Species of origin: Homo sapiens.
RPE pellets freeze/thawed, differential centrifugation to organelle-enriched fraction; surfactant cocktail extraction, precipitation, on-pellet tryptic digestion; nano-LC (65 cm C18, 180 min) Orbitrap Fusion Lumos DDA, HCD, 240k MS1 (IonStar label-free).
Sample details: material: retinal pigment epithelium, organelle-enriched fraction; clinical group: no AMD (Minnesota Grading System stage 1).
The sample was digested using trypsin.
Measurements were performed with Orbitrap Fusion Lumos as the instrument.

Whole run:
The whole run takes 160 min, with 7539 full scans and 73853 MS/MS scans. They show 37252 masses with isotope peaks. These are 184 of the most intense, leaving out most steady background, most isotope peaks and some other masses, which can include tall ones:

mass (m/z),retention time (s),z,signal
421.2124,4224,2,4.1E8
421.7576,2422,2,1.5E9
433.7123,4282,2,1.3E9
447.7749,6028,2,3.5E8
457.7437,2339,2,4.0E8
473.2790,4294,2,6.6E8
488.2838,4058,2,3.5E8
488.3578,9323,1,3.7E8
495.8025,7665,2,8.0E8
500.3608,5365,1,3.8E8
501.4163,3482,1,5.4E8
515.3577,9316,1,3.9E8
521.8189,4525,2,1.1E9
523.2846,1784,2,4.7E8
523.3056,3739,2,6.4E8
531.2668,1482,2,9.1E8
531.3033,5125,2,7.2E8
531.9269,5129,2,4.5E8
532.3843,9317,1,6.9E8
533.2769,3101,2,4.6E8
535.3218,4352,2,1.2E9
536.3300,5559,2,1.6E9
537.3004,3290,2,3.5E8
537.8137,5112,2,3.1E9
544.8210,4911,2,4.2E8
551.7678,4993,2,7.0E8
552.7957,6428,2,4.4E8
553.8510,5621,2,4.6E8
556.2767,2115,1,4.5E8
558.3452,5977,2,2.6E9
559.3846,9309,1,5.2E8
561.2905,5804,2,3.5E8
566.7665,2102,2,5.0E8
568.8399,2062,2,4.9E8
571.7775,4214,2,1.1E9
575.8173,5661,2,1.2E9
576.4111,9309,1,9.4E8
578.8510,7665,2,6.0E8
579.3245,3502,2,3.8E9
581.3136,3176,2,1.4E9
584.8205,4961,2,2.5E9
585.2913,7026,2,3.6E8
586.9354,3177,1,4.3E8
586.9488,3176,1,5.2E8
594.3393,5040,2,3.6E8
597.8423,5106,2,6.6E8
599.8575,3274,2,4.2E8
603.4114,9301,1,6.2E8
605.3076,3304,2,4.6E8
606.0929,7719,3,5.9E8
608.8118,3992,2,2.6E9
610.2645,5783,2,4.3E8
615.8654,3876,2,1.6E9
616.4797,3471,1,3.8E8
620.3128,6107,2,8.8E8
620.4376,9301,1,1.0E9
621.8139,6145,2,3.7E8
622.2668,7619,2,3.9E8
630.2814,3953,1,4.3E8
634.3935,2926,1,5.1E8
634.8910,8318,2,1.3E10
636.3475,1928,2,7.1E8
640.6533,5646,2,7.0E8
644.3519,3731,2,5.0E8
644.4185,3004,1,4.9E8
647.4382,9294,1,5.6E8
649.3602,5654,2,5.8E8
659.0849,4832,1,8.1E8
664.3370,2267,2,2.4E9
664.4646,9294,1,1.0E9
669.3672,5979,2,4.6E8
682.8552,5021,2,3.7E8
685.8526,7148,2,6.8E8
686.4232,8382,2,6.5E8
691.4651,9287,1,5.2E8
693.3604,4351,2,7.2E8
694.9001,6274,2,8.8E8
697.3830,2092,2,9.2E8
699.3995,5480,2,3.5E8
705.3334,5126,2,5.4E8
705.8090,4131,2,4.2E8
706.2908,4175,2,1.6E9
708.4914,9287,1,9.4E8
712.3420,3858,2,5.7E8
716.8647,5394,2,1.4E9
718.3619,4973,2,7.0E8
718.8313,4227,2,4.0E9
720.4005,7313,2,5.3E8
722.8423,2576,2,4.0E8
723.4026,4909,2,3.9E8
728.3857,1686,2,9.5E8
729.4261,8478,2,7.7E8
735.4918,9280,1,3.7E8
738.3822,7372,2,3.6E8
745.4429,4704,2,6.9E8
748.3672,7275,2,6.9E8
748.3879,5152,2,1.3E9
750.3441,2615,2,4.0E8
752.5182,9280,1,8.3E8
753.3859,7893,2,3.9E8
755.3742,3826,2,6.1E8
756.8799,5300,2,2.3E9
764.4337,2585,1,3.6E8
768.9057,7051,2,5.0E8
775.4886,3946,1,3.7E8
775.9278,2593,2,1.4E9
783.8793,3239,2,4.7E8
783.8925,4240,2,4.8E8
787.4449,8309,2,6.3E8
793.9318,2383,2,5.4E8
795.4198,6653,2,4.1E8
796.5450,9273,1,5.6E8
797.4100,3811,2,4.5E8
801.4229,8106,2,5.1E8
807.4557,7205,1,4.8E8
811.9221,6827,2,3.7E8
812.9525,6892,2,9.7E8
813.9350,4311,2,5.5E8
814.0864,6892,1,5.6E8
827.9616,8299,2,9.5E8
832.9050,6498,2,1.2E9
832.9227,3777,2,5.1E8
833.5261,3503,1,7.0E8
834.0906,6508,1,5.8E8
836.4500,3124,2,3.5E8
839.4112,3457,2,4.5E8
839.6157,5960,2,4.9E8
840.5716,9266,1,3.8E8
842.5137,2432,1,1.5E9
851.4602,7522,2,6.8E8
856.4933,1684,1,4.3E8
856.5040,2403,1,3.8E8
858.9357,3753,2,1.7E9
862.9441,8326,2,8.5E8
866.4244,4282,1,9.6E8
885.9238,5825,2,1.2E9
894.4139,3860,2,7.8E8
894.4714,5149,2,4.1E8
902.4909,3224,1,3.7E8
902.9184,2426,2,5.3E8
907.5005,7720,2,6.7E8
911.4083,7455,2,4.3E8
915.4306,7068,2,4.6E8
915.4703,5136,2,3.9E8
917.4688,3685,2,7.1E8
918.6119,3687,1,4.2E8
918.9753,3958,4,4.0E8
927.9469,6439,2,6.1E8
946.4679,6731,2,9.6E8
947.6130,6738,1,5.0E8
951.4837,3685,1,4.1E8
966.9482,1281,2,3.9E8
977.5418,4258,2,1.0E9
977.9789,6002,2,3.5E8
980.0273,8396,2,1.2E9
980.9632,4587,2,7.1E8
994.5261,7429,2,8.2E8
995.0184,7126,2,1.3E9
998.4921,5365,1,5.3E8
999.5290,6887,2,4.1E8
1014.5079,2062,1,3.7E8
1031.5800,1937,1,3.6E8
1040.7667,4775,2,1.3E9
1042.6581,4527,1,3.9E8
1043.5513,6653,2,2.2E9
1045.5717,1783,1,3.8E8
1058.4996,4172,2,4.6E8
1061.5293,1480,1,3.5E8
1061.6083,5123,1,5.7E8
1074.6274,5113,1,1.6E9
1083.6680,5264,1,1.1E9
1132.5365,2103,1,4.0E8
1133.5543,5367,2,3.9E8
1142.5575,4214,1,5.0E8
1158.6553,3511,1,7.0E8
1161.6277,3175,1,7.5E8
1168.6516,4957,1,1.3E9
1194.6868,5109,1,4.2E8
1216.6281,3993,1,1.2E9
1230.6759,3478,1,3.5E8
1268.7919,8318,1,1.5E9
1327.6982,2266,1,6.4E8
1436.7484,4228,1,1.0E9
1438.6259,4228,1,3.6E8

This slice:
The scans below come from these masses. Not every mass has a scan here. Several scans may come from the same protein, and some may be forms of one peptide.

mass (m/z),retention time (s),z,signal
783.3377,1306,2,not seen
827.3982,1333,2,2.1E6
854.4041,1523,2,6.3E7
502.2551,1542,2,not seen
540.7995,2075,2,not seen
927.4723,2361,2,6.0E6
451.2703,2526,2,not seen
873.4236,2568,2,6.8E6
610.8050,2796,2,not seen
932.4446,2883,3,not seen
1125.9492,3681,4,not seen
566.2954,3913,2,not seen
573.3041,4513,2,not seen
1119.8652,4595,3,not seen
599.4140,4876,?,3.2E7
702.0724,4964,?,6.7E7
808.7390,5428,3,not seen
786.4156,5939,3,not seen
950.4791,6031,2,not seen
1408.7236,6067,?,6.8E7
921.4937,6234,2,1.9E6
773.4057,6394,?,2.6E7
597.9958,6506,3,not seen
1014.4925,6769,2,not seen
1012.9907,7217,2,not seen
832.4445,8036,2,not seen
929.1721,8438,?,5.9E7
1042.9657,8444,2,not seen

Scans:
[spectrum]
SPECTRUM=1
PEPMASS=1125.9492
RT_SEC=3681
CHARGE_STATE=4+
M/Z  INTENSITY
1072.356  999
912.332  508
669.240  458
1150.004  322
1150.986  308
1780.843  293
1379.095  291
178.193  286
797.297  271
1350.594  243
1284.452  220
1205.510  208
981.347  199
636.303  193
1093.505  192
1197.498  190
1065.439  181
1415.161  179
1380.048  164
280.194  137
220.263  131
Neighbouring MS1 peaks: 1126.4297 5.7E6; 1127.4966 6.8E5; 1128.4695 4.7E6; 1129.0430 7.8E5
Proposed peptide: HC(cam)NQEQDC(cam)PDGSDEAGC(cam)LQGLNEC(cam)LHNNGGC(cam)SHIC(cam)TDLK via the M+1 peak
ID confidence: 55%
Ions assigned: 636.303 y5, 1150.004 y20++, 1350.594 y23++, 1379.095 y24++, 669.240 b5, 797.297 b6, 912.332 b7, 1072.356 b8, 1284.452 b10, 1205.510 y21-NH3++

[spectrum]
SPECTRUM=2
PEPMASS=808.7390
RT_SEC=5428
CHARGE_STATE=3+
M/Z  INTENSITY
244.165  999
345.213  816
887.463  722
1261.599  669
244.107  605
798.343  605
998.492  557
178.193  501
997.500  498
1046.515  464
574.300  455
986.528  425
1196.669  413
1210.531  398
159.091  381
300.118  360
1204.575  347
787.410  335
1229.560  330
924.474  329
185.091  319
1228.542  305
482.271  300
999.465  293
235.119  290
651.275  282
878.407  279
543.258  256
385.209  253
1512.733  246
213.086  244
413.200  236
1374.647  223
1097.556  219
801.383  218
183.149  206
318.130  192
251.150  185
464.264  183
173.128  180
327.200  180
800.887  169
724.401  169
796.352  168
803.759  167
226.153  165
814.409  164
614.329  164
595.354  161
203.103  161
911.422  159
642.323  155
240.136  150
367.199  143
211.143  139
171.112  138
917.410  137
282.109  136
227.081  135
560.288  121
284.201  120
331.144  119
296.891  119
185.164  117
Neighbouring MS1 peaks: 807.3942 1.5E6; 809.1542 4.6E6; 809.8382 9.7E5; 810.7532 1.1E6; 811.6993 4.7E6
Proposed peptide: ETSIFSYREDPIVYEIHPTK
ID confidence: 98%
Ions assigned: 345.213 y3, 482.271 y4, 595.354 y5, 724.401 y6, 887.463 y7, 986.528 y8, 1196.669 y10, 997.500 y16++, 1097.556 y18++, 318.130 b3, 1228.542 b10, 327.200 y3-H2O, 464.264 y4-H2O, 213.086 b2-H2O, 300.118 b3-H2O, 413.200 b4-H2O, 1210.531 b10-H2O, 203.103 a2, 543.258 int(YEIH)
Probably co-isolated: WGLGGTC(cam)VNVGC(cam)IPK, charge 2, m/z 809.40; its peaks: 244.107 b2, 244.165 y2, 574.300 y5, 787.410 y7, 1046.515 y9, 1204.575 y11, 1261.599 y12

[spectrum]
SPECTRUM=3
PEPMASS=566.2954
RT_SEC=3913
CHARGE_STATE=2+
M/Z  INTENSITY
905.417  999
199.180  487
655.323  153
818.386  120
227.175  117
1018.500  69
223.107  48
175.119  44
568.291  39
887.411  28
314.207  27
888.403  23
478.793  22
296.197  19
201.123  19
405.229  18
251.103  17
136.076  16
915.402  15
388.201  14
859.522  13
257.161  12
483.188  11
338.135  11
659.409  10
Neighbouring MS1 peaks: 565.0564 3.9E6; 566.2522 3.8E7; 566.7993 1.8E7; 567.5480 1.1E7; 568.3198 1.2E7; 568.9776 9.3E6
Proposed peptide: LISYSYMVR
ID confidence: 99%
Ions assigned: 175.119 y1, 405.229 y3, 568.291 y4, 655.323 y5, 818.386 y6, 905.417 y7, 1018.500 y8, 227.175 b2, 314.207 b3, 257.161 y2-NH3, 388.201 y3-NH3, 887.411 y7-H2O, 296.197 b3-H2O, 199.180 a2, 201.123 int(IS), 223.107 int(SY-CO), 251.103 int(SY), 338.135 int(SYS), 136.076 Imm-Y

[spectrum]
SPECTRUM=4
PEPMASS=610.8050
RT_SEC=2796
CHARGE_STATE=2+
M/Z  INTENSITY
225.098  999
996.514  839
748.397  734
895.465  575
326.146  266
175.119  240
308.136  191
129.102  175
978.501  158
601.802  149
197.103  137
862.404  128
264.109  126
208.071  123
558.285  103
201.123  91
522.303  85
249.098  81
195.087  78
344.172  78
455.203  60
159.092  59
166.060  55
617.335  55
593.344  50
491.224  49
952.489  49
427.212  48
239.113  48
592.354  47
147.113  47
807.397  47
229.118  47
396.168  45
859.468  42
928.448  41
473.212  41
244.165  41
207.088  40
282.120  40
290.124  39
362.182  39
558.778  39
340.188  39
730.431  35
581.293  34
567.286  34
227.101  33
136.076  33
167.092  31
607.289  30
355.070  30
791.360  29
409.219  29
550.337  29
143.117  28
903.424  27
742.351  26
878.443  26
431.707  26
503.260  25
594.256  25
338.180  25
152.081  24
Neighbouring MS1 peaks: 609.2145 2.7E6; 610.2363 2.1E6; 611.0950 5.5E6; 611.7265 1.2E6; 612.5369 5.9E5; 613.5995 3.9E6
Proposed peptide: SHTFPELAYR
ID confidence: 99%
Ions assigned: 175.119 y1, 338.180 y2, 409.219 y3, 522.303 y4, 748.397 y6, 895.465 y7, 996.514 y8, 567.286 y9++, 225.098 b2, 326.146 b3, 473.212 b4, 878.443 y7-NH3, 978.501 y8-H2O, 558.285 y9-H2O++, 558.778 y9-NH3++, 207.088 b2-H2O, 308.136 b3-H2O, 455.203 b4-H2O, 197.103 a2, 601.802 precursor-H2O++, 227.101 int(PE), 239.113 int(HT), 340.188 int(PEL), 136.076 Imm-Y

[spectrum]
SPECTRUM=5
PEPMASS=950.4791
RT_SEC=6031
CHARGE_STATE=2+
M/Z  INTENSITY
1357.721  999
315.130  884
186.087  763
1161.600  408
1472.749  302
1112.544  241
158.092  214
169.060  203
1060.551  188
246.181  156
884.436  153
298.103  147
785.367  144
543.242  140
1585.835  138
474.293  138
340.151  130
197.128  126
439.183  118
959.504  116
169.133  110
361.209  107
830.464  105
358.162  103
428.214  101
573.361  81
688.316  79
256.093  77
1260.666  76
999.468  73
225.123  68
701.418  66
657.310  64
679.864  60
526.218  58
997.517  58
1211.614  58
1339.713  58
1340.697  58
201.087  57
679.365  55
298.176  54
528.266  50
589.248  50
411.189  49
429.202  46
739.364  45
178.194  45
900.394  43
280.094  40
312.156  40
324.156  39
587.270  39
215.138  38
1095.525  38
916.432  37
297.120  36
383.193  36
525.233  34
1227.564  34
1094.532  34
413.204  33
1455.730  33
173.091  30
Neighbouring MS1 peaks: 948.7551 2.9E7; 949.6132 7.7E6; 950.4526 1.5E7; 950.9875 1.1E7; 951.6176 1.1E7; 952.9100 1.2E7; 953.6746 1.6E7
Proposed peptide: NAELDPVTTEEQVLDVK
ID confidence: 99%
Ions assigned: 246.181 y2, 361.209 y3, 474.293 y4, 573.361 y5, 701.418 y6, 830.464 y7, 959.504 y8, 1060.551 y9, 1161.600 y10, 1260.666 y11, 1357.721 y12, 679.365 y12++, 1472.749 y13, 1585.835 y14, 186.087 b2, 315.130 b3, 428.214 b4, 543.242 b5, 739.364 b7, 1339.713 y12-H2O, 1340.697 y12-NH3, 1455.730 y13-NH3, 169.060 b2-NH3, 297.120 b3-H2O, 298.103 b3-NH3, 411.189 b4-NH3, 525.233 b5-H2O, 526.218 b5-NH3, 158.092 a2, 169.133 int(PV-CO), 173.091 int(AE-CO), 197.128 int(PV), 201.087 int(AE), 298.176 int(PVT), 312.156 int(DPV), 340.151 int(ELD-H2O), 358.162 int(ELD), 413.204 int(DPVT), 429.202 int(AELD), 528.266 int(PVTTE), 657.310 int(PVTTEE), 679.864 y12++ M+1

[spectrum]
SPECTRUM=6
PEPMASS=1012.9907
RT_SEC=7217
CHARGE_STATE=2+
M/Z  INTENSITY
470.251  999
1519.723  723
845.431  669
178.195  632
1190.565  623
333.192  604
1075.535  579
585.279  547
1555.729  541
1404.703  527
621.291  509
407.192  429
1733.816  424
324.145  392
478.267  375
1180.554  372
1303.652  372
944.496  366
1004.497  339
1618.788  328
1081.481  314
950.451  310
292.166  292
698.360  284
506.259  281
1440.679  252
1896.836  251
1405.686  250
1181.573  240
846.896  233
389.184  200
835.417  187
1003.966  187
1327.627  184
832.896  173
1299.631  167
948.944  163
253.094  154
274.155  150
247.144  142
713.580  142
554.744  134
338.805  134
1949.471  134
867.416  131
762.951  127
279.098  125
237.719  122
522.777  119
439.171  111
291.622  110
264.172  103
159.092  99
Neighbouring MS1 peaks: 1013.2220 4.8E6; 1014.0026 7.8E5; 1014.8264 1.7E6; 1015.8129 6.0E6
Proposed peptide: KYDVDTLDMVFLDHWK
ID confidence: 99%
Ions assigned: 333.192 y2, 470.251 y3, 585.279 y4, 698.360 y5, 845.431 y6, 944.496 y7, 1075.535 y8, 1190.565 y9, 1303.652 y10, 1404.703 y11, 1519.723 y12, 1618.788 y13, 1733.816 y14, 867.416 y14++, 948.944 y15++, 292.166 b2, 407.192 b3, 506.259 b4, 621.291 b5, 835.417 b7, 950.451 b8, 1081.481 b9, 1180.554 b10, 1327.627 b11, 1555.729 b13, 846.896 b14++, 274.155 b2-H2O, 389.184 b3-H2O, 264.172 a2, 478.267 a4, 1299.631 a11, 247.144 int(VF), 253.094 int(DH), 279.098 int(YD), 324.145 int(HW), 439.171 int(DHW), 159.092 Imm-W

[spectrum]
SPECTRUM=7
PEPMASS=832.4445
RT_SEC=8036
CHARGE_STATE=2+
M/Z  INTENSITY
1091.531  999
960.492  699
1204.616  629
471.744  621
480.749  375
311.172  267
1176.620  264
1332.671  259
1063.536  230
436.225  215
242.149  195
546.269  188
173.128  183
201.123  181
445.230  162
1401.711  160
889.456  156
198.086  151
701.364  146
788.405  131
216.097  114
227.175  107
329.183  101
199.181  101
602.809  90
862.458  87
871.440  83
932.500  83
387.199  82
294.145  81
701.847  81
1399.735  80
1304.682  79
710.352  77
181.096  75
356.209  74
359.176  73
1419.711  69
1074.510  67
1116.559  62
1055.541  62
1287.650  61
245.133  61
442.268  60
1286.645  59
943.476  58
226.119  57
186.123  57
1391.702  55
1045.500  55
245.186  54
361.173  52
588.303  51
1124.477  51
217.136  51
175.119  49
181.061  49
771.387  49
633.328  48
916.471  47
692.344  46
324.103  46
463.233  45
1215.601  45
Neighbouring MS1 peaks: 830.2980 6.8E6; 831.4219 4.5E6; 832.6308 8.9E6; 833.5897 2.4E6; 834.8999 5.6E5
Proposed peptide: QARPTYATAMLQSLL
ID confidence: 99%
Ions assigned: 245.186 y2, 788.405 b7, 889.456 b8, 445.230 b8++, 960.492 b9, 480.749 b9++, 1091.531 b10, 546.269 b10++, 1204.616 b11, 602.809 b11++, 1332.671 b12, 1419.711 b13, 710.352 b13++, 227.175 y2-H2O, 442.268 y4-H2O, 771.387 b7-NH3, 871.440 b8-H2O, 471.744 b9-H2O++, 1074.510 b10-NH3, 701.847 b13-NH3++, 932.500 a9, 1063.536 a10, 1176.620 a11, 1304.682 a12, 1391.702 a13, 173.128 int(SL-CO), 198.086 int(QS-H2O), 201.123 int(SL), 216.097 int(QS), 217.136 int(ML-CO), 242.149 int(LQ), 245.133 int(ML), 311.172 int(LQS-H2O), 329.183 int(LQS)

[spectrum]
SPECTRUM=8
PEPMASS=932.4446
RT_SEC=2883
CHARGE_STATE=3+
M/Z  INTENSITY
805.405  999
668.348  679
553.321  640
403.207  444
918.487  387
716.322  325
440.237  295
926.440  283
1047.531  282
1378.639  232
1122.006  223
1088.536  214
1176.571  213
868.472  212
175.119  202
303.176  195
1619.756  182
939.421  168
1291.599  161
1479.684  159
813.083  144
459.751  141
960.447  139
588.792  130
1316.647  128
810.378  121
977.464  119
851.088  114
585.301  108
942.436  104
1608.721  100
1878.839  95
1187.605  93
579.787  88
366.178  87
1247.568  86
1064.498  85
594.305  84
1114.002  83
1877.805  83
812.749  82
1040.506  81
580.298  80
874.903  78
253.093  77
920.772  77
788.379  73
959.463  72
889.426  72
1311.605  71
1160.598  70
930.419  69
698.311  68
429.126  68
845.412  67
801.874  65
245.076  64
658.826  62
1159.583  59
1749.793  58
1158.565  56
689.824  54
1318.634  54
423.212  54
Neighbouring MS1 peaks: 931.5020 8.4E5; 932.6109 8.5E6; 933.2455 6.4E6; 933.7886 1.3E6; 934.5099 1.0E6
Proposed peptide: EDDSIRPFKVETSDEEIHDLHQR
ID confidence: 99%
Ions assigned: 175.119 y1, 303.176 y2, 440.237 y3, 553.321 y4, 668.348 y5, 805.405 y6, 403.207 y6++, 918.487 y7, 459.751 y7++, 1047.531 y8, 1176.571 y9, 588.792 y9++, 1291.599 y10, 1378.639 y11, 689.824 y11++, 1479.684 y12, 1608.721 y13, 1040.506 y17++, 812.749 y20+++, 851.088 y21+++, 889.426 y22+++, 245.076 b2, 716.322 b6, 960.447 b8, 1088.536 b9, 1187.605 b10, 594.305 b10++, 1316.647 b11, 658.826 b11++, 1619.756 b14, 810.378 b14++, 874.903 b15++, 939.421 b16++, 1064.498 b18++, 1122.006 b19++, 423.212 y3-NH3, 788.379 y6-NH3, 1158.565 y9-H2O, 579.787 y9-H2O++, 429.126 b4-H2O, 698.311 b6-H2O, 942.436 b8-H2O, 585.301 b10-H2O++, 801.874 b14-NH3++, 930.419 b16-H2O++, 926.440 precursor-H2O+++, 253.093 int(HD), 366.178 int(IHD), 813.083 y20+++ M+1

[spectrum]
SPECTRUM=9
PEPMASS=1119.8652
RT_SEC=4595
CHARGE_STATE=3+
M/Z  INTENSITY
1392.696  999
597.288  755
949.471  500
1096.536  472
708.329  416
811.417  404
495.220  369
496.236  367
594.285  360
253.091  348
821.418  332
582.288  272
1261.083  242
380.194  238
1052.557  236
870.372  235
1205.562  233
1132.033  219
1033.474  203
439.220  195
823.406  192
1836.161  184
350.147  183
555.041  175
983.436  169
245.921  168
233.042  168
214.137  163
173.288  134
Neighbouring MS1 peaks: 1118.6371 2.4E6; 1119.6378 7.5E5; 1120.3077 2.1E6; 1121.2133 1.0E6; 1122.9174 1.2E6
Proposed peptide: LEHDVNIQFPDKDDGNQPQDQITITGYEK
ID confidence: 90%
Ions assigned: 439.220 y3, 496.236 y4, 597.288 y5, 811.417 y7, 1052.557 y9, 1392.696 y12, 380.194 b3, 495.220 b4, 594.285 b5, 708.329 b6, 821.418 b7, 949.471 b8, 1096.536 b9, 983.436 b17++, 253.091 int(HD), 582.288 int(PQDQI)

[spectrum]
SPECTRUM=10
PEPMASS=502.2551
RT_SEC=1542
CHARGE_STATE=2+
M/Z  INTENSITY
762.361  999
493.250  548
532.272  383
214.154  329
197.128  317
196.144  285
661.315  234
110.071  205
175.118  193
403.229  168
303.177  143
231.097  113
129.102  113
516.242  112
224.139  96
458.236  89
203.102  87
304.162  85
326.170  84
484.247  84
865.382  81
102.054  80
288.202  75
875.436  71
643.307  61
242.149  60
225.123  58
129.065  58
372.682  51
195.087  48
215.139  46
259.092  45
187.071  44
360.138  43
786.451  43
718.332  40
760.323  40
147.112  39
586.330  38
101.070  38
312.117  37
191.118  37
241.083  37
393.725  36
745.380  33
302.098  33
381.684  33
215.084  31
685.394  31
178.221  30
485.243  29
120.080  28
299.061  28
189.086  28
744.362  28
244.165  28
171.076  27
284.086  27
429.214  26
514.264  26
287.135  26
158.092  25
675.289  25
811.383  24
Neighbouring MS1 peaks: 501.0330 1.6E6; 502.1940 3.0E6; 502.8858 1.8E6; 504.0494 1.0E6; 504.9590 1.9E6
Proposed peptide: QITEEVER
ID confidence: 99%
Ions assigned: 175.118 y1, 304.162 y2, 403.229 y3, 532.272 y4, 661.315 y5, 762.361 y6, 381.684 y6++, 875.436 y7, 242.149 b2, 158.092 y1-NH3, 287.135 y2-NH3, 514.264 y4-H2O, 643.307 y5-H2O, 372.682 y6-H2O++, 224.139 b2-H2O, 225.123 b2-NH3, 326.170 b3-NH3, 811.383 b7-H2O, 101.070 a1, 214.154 a2, 493.250 precursor-H2O++, 197.128 int(IT-H2O), 203.102 int(TE-CO), 215.139 int(IT), 231.097 int(TE), 241.083 int(EE-H2O), 259.092 int(EE), 360.138 int(TEE), 102.054 Imm-E

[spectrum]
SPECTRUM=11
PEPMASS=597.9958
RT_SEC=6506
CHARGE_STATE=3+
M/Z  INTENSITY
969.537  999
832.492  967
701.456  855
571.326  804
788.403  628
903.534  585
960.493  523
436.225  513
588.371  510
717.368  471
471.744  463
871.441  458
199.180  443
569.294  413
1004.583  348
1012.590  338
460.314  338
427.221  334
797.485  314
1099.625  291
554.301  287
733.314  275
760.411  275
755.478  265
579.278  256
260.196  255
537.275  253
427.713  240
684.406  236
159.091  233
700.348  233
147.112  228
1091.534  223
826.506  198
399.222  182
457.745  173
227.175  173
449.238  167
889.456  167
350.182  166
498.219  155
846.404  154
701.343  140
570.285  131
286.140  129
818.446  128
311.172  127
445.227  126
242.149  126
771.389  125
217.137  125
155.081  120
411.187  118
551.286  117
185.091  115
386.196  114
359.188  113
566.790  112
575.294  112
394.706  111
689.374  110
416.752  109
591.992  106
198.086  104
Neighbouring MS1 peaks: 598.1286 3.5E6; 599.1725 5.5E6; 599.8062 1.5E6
Compared with scan 7, this peptide measures about 128.09 Da heavier. The peaks in common include that scan's b7, b8, b8++, b9 and b10.
Proposed peptide: QARPTYATAMLQSLLK
ID confidence: 99%
Ions assigned: 147.112 y1, 260.196 y2, 460.314 y4, 588.371 y5, 701.456 y6, 832.492 y7, 416.752 y7++, 903.534 y8, 1004.583 y9, 554.301 b5, 717.368 b6, 359.188 b6++, 788.403 b7, 394.706 b7++, 889.456 b8, 445.227 b8++, 960.493 b9, 1091.534 b10, 436.225 b4-NH3, 537.275 b5-NH3, 700.348 b6-NH3, 350.182 b6-H2O++, 771.389 b7-NH3, 386.196 b7-NH3++, 871.441 b8-H2O, 471.744 b9-H2O++, 701.343 b13-H2O++, 689.374 a6, 760.411 a7, 591.992 precursor-H2O+++, 242.149 int(LQ)
Probably co-isolated: LLGDLLPEAVR, charge 2, m/z 598.35; its peaks: 227.175 b2, 399.222 b4, 684.406 y6, 797.485 y7, 969.537 y9

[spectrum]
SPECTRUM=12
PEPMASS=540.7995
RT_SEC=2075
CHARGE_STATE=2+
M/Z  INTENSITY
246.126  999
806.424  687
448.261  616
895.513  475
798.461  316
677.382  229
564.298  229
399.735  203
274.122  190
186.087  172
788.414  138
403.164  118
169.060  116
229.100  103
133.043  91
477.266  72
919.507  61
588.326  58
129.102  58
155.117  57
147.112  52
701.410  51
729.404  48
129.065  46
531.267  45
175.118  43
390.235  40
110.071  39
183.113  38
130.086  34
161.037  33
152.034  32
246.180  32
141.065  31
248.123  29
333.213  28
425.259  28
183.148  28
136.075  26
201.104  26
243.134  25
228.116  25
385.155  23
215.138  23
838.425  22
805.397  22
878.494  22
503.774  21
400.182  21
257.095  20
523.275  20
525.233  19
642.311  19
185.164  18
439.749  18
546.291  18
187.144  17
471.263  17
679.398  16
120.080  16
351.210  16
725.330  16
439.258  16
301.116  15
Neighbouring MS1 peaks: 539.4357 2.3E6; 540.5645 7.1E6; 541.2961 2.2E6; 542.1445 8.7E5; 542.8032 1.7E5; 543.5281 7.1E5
Proposed peptide: GQPPLYHLR
ID confidence: 99%
Ions assigned: 175.118 y1, 425.259 y3, 588.326 y4, 701.410 y5, 351.210 y5++, 798.461 y6, 399.735 y6++, 895.513 y7, 448.261 y7++, 186.087 b2, 878.494 y7-NH3, 439.749 y7-NH3++, 503.774 y8-NH3++, 169.060 b2-NH3, 471.263 int(PPLY), 110.071 Imm-H, 136.075 Imm-Y

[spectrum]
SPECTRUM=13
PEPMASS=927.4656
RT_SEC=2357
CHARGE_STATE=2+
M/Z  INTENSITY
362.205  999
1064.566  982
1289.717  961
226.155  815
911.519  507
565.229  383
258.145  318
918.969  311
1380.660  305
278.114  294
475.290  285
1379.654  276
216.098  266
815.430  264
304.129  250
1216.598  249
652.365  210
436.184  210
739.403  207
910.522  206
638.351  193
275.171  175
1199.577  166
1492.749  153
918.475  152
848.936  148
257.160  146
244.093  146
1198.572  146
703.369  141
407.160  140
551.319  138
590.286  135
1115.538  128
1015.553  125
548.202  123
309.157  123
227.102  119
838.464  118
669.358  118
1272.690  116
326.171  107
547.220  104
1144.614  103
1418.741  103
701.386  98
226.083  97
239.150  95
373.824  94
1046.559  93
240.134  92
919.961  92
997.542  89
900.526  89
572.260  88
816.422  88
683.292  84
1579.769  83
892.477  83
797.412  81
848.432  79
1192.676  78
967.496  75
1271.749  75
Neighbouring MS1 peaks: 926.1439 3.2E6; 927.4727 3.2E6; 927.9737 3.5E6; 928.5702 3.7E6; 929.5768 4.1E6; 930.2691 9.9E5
Proposed peptide: ASYNEPKPEVTYISQK
ID confidence: 99%
Ions assigned: 275.171 y2, 362.205 y3, 475.290 y4, 638.351 y5, 739.403 y6, 838.464 y7, 967.496 y8, 1064.566 y9, 1192.676 y10, 1289.717 y11, 1418.741 y12, 848.432 y14++, 436.184 b4, 565.229 b5, 1115.538 b10, 1216.598 b11, 1379.654 b12, 1492.749 b13, 1579.769 b14, 257.160 y2-H2O, 258.145 y2-NH3, 1046.559 y9-H2O, 1272.690 y11-NH3, 304.129 b3-H2O, 547.220 b5-H2O, 548.202 b5-NH3, 1198.572 b11-H2O, 1199.577 b11-NH3, 918.475 precursor-H2O++, 918.969 precursor-NH3++, 216.098 int(SQ), 226.083 int(NE-H2O), 226.155 int(PK), 227.102 int(EP), 244.093 int(NE), 278.114 int(YN), 326.171 int(PEV), 407.160 int(YNE), 551.319 int(PKPEV), 590.286 int(PEVTY), 652.365 int(PKPEVT), 703.369 int(PEVTYI), 848.936 y14++ M+1, 1380.660 b12 M+1

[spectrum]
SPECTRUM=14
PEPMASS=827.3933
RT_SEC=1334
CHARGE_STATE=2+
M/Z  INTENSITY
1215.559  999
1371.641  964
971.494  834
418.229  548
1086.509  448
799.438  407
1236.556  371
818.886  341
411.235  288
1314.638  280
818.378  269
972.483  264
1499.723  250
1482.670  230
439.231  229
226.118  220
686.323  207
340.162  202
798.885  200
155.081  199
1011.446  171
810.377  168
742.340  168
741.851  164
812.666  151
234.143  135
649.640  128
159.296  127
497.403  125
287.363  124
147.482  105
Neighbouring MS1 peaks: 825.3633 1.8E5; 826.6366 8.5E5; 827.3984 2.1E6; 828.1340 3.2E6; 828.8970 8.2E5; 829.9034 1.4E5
Proposed peptide: GPQGVEDGDRPQPSSK
ID confidence: 99%
Ions assigned: 234.143 y2, 418.229 y4, 799.438 y7, 971.494 y9, 1086.509 y10, 1215.559 y11, 1314.638 y12, 1371.641 y13, 686.323 y13++, 1499.723 y14, 798.885 y15++, 155.081 b2, 340.162 b4, 439.231 b5, 1011.446 b10, 1236.556 b12, 1482.670 y14-NH3, 741.851 y14-NH3++, 411.235 a5, 818.378 precursor-H2O++, 818.886 precursor-NH3++, 226.118 int(PQ)

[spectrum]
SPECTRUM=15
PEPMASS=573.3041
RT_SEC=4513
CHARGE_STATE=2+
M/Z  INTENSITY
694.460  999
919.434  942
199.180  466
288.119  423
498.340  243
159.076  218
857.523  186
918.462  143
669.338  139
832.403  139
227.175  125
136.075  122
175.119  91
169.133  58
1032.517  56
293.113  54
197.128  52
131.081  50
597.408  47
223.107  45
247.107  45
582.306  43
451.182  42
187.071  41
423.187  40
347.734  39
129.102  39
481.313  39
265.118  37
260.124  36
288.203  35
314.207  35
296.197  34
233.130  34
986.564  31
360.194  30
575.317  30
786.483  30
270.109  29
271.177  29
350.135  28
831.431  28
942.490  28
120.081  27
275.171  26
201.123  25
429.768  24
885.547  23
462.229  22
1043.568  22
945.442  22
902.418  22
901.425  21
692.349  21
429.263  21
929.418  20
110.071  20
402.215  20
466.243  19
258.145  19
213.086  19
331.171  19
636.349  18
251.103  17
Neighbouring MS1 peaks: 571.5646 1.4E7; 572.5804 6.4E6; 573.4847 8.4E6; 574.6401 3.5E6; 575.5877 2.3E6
Proposed peptide: LISYSYMVR(me)
ID confidence: 40%
Ions assigned: 288.203 y2, 582.306 y4, 669.338 y5, 832.403 y6, 919.434 y7, 1032.517 y8, 227.175 b2, 314.207 b3, 271.177 y2-NH3, 402.215 y3-NH3, 901.425 y7-H2O, 296.197 b3-H2O, 199.180 a2, 136.075 Imm-Y

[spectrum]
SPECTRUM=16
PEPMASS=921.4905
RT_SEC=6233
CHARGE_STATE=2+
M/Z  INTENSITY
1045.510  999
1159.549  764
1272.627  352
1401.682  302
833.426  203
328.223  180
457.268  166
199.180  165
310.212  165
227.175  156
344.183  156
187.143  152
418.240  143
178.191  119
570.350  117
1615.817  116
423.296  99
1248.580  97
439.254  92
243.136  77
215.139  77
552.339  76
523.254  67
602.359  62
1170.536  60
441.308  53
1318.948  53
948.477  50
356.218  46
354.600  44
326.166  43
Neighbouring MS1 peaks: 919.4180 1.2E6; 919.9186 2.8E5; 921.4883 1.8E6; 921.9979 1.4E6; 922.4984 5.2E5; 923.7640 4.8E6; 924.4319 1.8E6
Proposed peptide: LITIEINPDC(cam)AAITQR(me)
ID confidence: 85%
Ions assigned: 418.240 y3, 602.359 y5, 833.426 y7, 1045.510 y9, 523.254 y9++, 1159.549 y10, 1272.627 y11, 1401.682 y12, 1615.817 y14, 227.175 b2, 328.223 b3, 441.308 b4, 570.350 b5, 310.212 b3-H2O, 423.296 b4-H2O, 552.339 b5-H2O, 199.180 a2, 187.143 int(IT-CO), 215.139 int(IT), 243.136 int(IE), 344.183 int(TIE), 356.218 int(IEI), 457.268 int(ITIE)

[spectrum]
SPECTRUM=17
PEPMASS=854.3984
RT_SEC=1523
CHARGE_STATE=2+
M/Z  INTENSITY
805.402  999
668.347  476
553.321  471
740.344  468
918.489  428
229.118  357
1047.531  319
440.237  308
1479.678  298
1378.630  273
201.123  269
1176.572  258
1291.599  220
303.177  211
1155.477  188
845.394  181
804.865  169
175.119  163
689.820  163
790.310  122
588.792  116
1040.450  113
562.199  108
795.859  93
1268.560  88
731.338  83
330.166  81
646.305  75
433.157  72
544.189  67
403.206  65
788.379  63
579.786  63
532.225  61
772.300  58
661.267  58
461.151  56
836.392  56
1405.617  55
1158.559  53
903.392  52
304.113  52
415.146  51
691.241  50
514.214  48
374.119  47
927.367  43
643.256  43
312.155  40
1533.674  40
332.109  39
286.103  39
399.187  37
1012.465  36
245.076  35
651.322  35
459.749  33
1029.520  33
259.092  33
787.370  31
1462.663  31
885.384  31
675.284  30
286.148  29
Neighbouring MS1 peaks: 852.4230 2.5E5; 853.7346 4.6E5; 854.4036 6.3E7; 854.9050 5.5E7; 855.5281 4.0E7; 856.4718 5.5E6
Against scan 8, this peptide measures about 1087.53 Da lighter. The peaks in common include that scan's y7++, y8, y9, y9++, y10, y11, y11++ and y12. Moved by the same mass: scan 8's b11 to 229.118 (b2 here), b14 to 532.225 (b5 here).
Proposed peptide: VETSDEEIHDLHQR
ID confidence: 99%
Ions assigned: 175.119 y1, 303.177 y2, 440.237 y3, 553.321 y4, 668.347 y5, 805.402 y6, 918.489 y7, 459.749 y7++, 1047.531 y8, 1176.572 y9, 588.792 y9++, 1291.599 y10, 646.305 y10++, 1378.630 y11, 689.820 y11++, 1479.678 y12, 740.344 y12++, 804.865 y13++, 229.118 b2, 330.166 b3, 532.225 b5, 661.267 b6, 790.310 b7, 903.392 b8, 1040.450 b9, 1155.477 b10, 1268.560 b11, 1405.617 b12, 1533.674 b13, 286.148 y2-NH3, 651.322 y5-NH3, 788.379 y6-NH3, 1029.520 y8-H2O, 1158.559 y9-H2O, 579.786 y9-H2O++, 1462.663 y12-NH3, 731.338 y12-H2O++, 795.859 y13-H2O++, 312.155 b3-H2O, 399.187 b4-H2O, 514.214 b5-H2O, 643.256 b6-H2O, 772.300 b7-H2O, 885.384 b8-H2O, 201.123 a2, 845.394 precursor-H2O++, 245.076 int(DE), 259.092 int(EE), 286.103 int(TSD-H2O), 304.113 int(TSD), 332.109 int(SDE), 374.119 int(DEE), 433.157 int(ETSD), 461.151 int(SDEE)

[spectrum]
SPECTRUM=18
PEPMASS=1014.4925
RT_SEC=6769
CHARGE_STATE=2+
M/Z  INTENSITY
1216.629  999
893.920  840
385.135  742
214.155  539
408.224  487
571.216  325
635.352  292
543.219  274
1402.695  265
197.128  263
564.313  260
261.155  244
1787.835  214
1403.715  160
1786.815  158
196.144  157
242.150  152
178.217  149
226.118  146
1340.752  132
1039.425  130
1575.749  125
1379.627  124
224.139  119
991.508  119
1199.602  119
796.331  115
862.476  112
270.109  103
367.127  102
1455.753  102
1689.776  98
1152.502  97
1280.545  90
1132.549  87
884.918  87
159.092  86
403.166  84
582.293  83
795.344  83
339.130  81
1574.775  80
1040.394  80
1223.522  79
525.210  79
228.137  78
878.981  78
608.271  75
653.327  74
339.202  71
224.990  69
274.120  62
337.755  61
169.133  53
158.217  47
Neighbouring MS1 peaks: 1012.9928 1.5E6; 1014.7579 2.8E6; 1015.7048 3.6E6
Proposed peptide: QLPN(deam)GDWPQENIAGVFNK
ID confidence: 95%
Ions assigned: 261.155 y2, 408.224 y3, 564.313 y5, 635.352 y6, 862.476 y8, 991.508 y9, 1216.629 y11, 1402.695 y12, 1574.775 y14, 1689.776 y15, 1786.815 y16, 893.920 y16++, 242.150 b2, 339.202 b3, 1280.545 b11, 1199.602 y11-NH3, 884.918 y16-H2O++, 224.139 b2-H2O, 608.271 b6-H2O, 795.344 b7-NH3, 214.155 a2, 226.118 int(PQ), 270.109 int(PN(deam)G), 385.135 int(PN(deam)GD), 571.216 int(PN(deam)GDW), 653.327 int(PQENIA), 159.092 Imm-W

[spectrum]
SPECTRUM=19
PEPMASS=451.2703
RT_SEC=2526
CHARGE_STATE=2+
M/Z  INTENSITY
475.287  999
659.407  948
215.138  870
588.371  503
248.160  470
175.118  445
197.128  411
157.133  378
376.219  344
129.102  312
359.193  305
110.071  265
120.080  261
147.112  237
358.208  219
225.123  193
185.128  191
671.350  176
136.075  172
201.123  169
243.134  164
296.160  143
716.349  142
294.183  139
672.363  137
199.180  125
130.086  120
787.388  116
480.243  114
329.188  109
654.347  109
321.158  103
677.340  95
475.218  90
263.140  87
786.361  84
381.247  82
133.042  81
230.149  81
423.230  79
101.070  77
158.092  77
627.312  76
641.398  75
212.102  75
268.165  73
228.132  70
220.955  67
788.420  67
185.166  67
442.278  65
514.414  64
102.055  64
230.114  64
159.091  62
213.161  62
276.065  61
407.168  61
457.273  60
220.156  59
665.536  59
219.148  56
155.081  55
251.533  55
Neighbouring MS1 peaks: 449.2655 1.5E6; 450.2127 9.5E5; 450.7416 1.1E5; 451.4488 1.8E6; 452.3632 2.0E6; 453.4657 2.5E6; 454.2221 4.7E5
Proposed peptide: ELALVQTK
ID confidence: 99%
Ions assigned: 147.112 y1, 248.160 y2, 376.219 y3, 475.287 y4, 588.371 y5, 659.407 y6, 243.134 b2, 129.102 y1-H2O, 130.086 y1-NH3, 230.149 y2-H2O, 358.208 y3-H2O, 359.193 y3-NH3, 457.273 y4-H2O, 641.398 y6-H2O, 225.123 b2-H2O, 296.160 b3-H2O, 102.055 a1, 215.138 a2, 157.133 int(LA-CO), 185.128 int(LA), 185.166 int(LV-CO), 212.102 int(QT-H2O), 213.161 int(LV), 228.132 int(VQ), 230.114 int(QT), 101.070 Imm-Q

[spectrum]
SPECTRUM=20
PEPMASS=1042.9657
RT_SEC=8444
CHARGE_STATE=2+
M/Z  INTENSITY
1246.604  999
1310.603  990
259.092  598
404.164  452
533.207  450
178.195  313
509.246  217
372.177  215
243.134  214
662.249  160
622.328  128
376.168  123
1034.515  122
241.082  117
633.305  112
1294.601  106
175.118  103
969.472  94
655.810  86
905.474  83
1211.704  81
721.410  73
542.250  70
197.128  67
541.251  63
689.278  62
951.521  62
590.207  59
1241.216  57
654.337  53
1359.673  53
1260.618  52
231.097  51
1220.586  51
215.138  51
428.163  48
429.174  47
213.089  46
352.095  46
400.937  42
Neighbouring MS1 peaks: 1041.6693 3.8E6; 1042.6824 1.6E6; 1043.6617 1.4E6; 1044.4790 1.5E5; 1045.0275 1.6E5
Proposed peptide: C(pyrocam)FIEEIPDETM(ox)VIGNYR
ID confidence: 70%
Ions assigned: 175.118 y1, 509.246 y4, 622.328 y5, 721.410 y6, 969.472 y8, 1310.603 y11, 655.810 y11++, 404.164 b3, 533.207 b4, 662.249 b5, 541.251 y9-NH3++, 1246.604 y11-CH4SO, 376.168 a3, 213.089 int(PD), 215.138 int(IE-CO), 231.097 int(ET), 241.082 int(EE-H2O), 243.134 int(IE), 259.092 int(EE), 372.177 int(IEE), 689.278 int(PDETM(ox)V)

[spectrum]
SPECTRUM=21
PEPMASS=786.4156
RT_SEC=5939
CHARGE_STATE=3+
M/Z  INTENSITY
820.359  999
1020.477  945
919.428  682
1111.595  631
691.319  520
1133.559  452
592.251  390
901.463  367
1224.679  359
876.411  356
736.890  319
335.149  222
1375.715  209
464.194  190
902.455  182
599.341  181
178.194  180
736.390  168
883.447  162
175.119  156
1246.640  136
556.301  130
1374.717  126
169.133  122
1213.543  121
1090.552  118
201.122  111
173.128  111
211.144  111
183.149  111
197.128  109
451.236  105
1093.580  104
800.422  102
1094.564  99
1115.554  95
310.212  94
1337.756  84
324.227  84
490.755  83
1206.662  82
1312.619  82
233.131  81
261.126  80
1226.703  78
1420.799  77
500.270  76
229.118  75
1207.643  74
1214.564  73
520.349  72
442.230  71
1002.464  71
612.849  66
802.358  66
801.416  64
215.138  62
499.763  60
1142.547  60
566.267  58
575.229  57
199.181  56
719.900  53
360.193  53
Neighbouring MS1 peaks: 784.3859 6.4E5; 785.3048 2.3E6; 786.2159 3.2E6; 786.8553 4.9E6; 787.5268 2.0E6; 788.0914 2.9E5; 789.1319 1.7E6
Proposed peptide: KIEEVSNTPLLLTVEVQEC(cam)R
ID confidence: 99%
Ions assigned: 175.119 y1, 335.149 y2, 464.194 y3, 592.251 y4, 691.319 y5, 820.359 y6, 919.428 y7, 1020.477 y8, 1133.559 y9, 1246.640 y10, 500.270 b4, 599.341 b5, 800.422 b7, 901.463 b8, 451.236 b8++, 499.763 b9++, 1111.595 b10, 556.301 b10++, 1224.679 b11, 612.849 b11++, 1337.756 b12, 719.900 b13++, 575.229 y4-NH3, 802.358 y6-H2O, 1002.464 y8-H2O, 1115.554 y9-H2O, 883.447 b8-H2O, 442.230 b8-H2O++, 490.755 b9-H2O++, 1093.580 b10-H2O, 1094.564 b10-NH3, 1206.662 b11-H2O, 1207.643 b11-NH3, 1420.799 b13-H2O, 173.128 int(TV-CO), 183.149 int(PL-CO), 197.128 int(LT-H2O), 201.122 int(TV), 211.144 int(PL), 215.138 int(LT), 229.118 int(EV), 324.227 int(PLL)

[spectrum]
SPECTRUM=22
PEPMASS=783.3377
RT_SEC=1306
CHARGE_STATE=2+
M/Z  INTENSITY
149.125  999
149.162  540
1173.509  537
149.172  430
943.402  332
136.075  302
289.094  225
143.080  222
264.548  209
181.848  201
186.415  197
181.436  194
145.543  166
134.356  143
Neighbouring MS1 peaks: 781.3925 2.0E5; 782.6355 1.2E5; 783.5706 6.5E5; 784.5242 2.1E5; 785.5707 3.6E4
Proposed peptide: AASYTEEDENHTAK
ID confidence: 60%
Ions assigned: 943.402 y8, 1173.509 y10, 143.080 b2, 136.075 Imm-Y

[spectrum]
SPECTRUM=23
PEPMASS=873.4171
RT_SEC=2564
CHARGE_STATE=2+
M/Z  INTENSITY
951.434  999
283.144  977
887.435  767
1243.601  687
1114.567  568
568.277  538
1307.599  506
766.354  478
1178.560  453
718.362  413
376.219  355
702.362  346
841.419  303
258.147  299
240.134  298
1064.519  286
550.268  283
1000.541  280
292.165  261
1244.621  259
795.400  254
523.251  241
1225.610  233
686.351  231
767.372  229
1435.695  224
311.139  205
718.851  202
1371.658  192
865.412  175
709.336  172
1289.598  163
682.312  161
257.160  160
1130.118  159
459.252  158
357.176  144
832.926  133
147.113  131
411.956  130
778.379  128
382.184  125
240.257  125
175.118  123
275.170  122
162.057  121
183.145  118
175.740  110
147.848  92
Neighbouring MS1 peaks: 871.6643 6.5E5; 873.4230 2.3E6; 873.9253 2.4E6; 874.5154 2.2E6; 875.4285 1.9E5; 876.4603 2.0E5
Proposed peptide: FYKENLGQGWM(ox)TQK
ID confidence: 99%
Ions assigned: 147.113 y1, 275.170 y2, 376.219 y3, 523.251 y4, 709.336 y5, 766.354 y6, 951.434 y8, 1064.519 y9, 1178.560 y10, 1307.599 y11, 1435.695 y12, 718.362 y12++, 311.139 b2, 568.277 b4, 682.312 b5, 795.400 b6, 257.160 y2-H2O, 258.147 y2-NH3, 459.252 y4-CH4SO, 887.435 y8-CH4SO, 1114.567 y10-CH4SO, 1243.601 y11-CH4SO, 1289.598 y11-H2O, 686.351 y12-CH4SO++, 550.268 b4-H2O, 778.379 b6-NH3, 283.144 a2, 841.419 precursor-CH4SO++, 292.165 int(YK), 357.176 int(ENL)

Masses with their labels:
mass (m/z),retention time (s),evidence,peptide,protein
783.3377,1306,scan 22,AASYTEEDENHTAK (uncertain),"DSG2, if the peptide is right"
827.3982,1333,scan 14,GPQGVEDGDRPQPSSK,MMAB
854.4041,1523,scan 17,VETSDEEIHDLHQR,EPHX1
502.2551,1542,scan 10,QITEEVER,MFN2
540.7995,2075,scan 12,GQPPLYHLR,MTX3
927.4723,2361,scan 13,ASYNEPKPEVTYISQK,TEX2
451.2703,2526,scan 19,ELALVQTK,NEDD4L
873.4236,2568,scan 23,FYKENLGQGWM(ox)TQK,EPHX1
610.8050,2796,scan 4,SHTFPELAYR,FARSB
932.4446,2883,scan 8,EDDSIRPFKVETSDEEIHDLHQR,EPHX1
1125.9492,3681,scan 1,HC(cam)NQEQDC(cam)PDGSDEAGC(cam)LQGLNEC(cam)LHNNGGC(cam)SHIC(cam)TDLK via the M+1 peak (uncertain),"LRP8, if the peptide is right"
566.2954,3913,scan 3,LISYSYMVR,EPHX1
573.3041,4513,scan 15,LISYSYMVR(me) (only a guess),"EPHX1, if the peptide is right"
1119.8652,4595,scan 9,LEHDVNIQFPDKDDGNQPQDQITITGYEK,HDLBP
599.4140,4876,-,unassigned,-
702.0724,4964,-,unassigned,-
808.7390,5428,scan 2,ETSIFSYREDPIVYEIHPTK,MET
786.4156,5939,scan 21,KIEEVSNTPLLLTVEVQEC(cam)R,TEX2
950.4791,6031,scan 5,NAELDPVTTEEQVLDVK,MFN2
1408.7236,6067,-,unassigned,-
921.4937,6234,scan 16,LITIEINPDC(cam)AAITQR(me),COMT
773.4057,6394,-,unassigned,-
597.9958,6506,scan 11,QARPTYATAMLQSLLK,MYO6
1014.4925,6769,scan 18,QLPN(deam)GDWPQENIAGVFNK,LSS
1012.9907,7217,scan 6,KYDVDTLDMVFLDHWK,COMT
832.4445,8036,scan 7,QARPTYATAMLQSLL,MYO6
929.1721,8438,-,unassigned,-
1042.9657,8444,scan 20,C(pyrocam)FIEEIPDETM(ox)VIGNYR (uncertain),"TMED9 (or a close relative), if the peptide is right"

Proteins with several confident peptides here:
- Scans 3, 8, 17 and 23: 4 peptides of Epoxide hydrolase 1 (EPHX1, P07099). These scans cover residues 44-66, 373-386 and 420-428 of its 455 residues. Scan 15 may belong here too.
- Scans 5 and 10: 2 peptides of Mitofusin-2 (MFN2, O95140). These scans cover residues 63-79 and 421-428 of its 757 residues.
- Scans 6 and 16: 2 peptides of Catechol O-methyltransferase (COMT, P21964). These scans cover residues 136-151 and 179-194 of its 271 residues.
- Scans 7 and 11: 2 peptides of Unconventional myosin-VI (MYO6, Q9UM54). These scans cover residues 1279-1294 of its 1294 residues.
- Scans 13 and 21: 2 peptides of Testis-expressed protein 2 (TEX2, Q8IWB9). These scans cover residues 592-607 and 1012-1031 of its 1127 residues.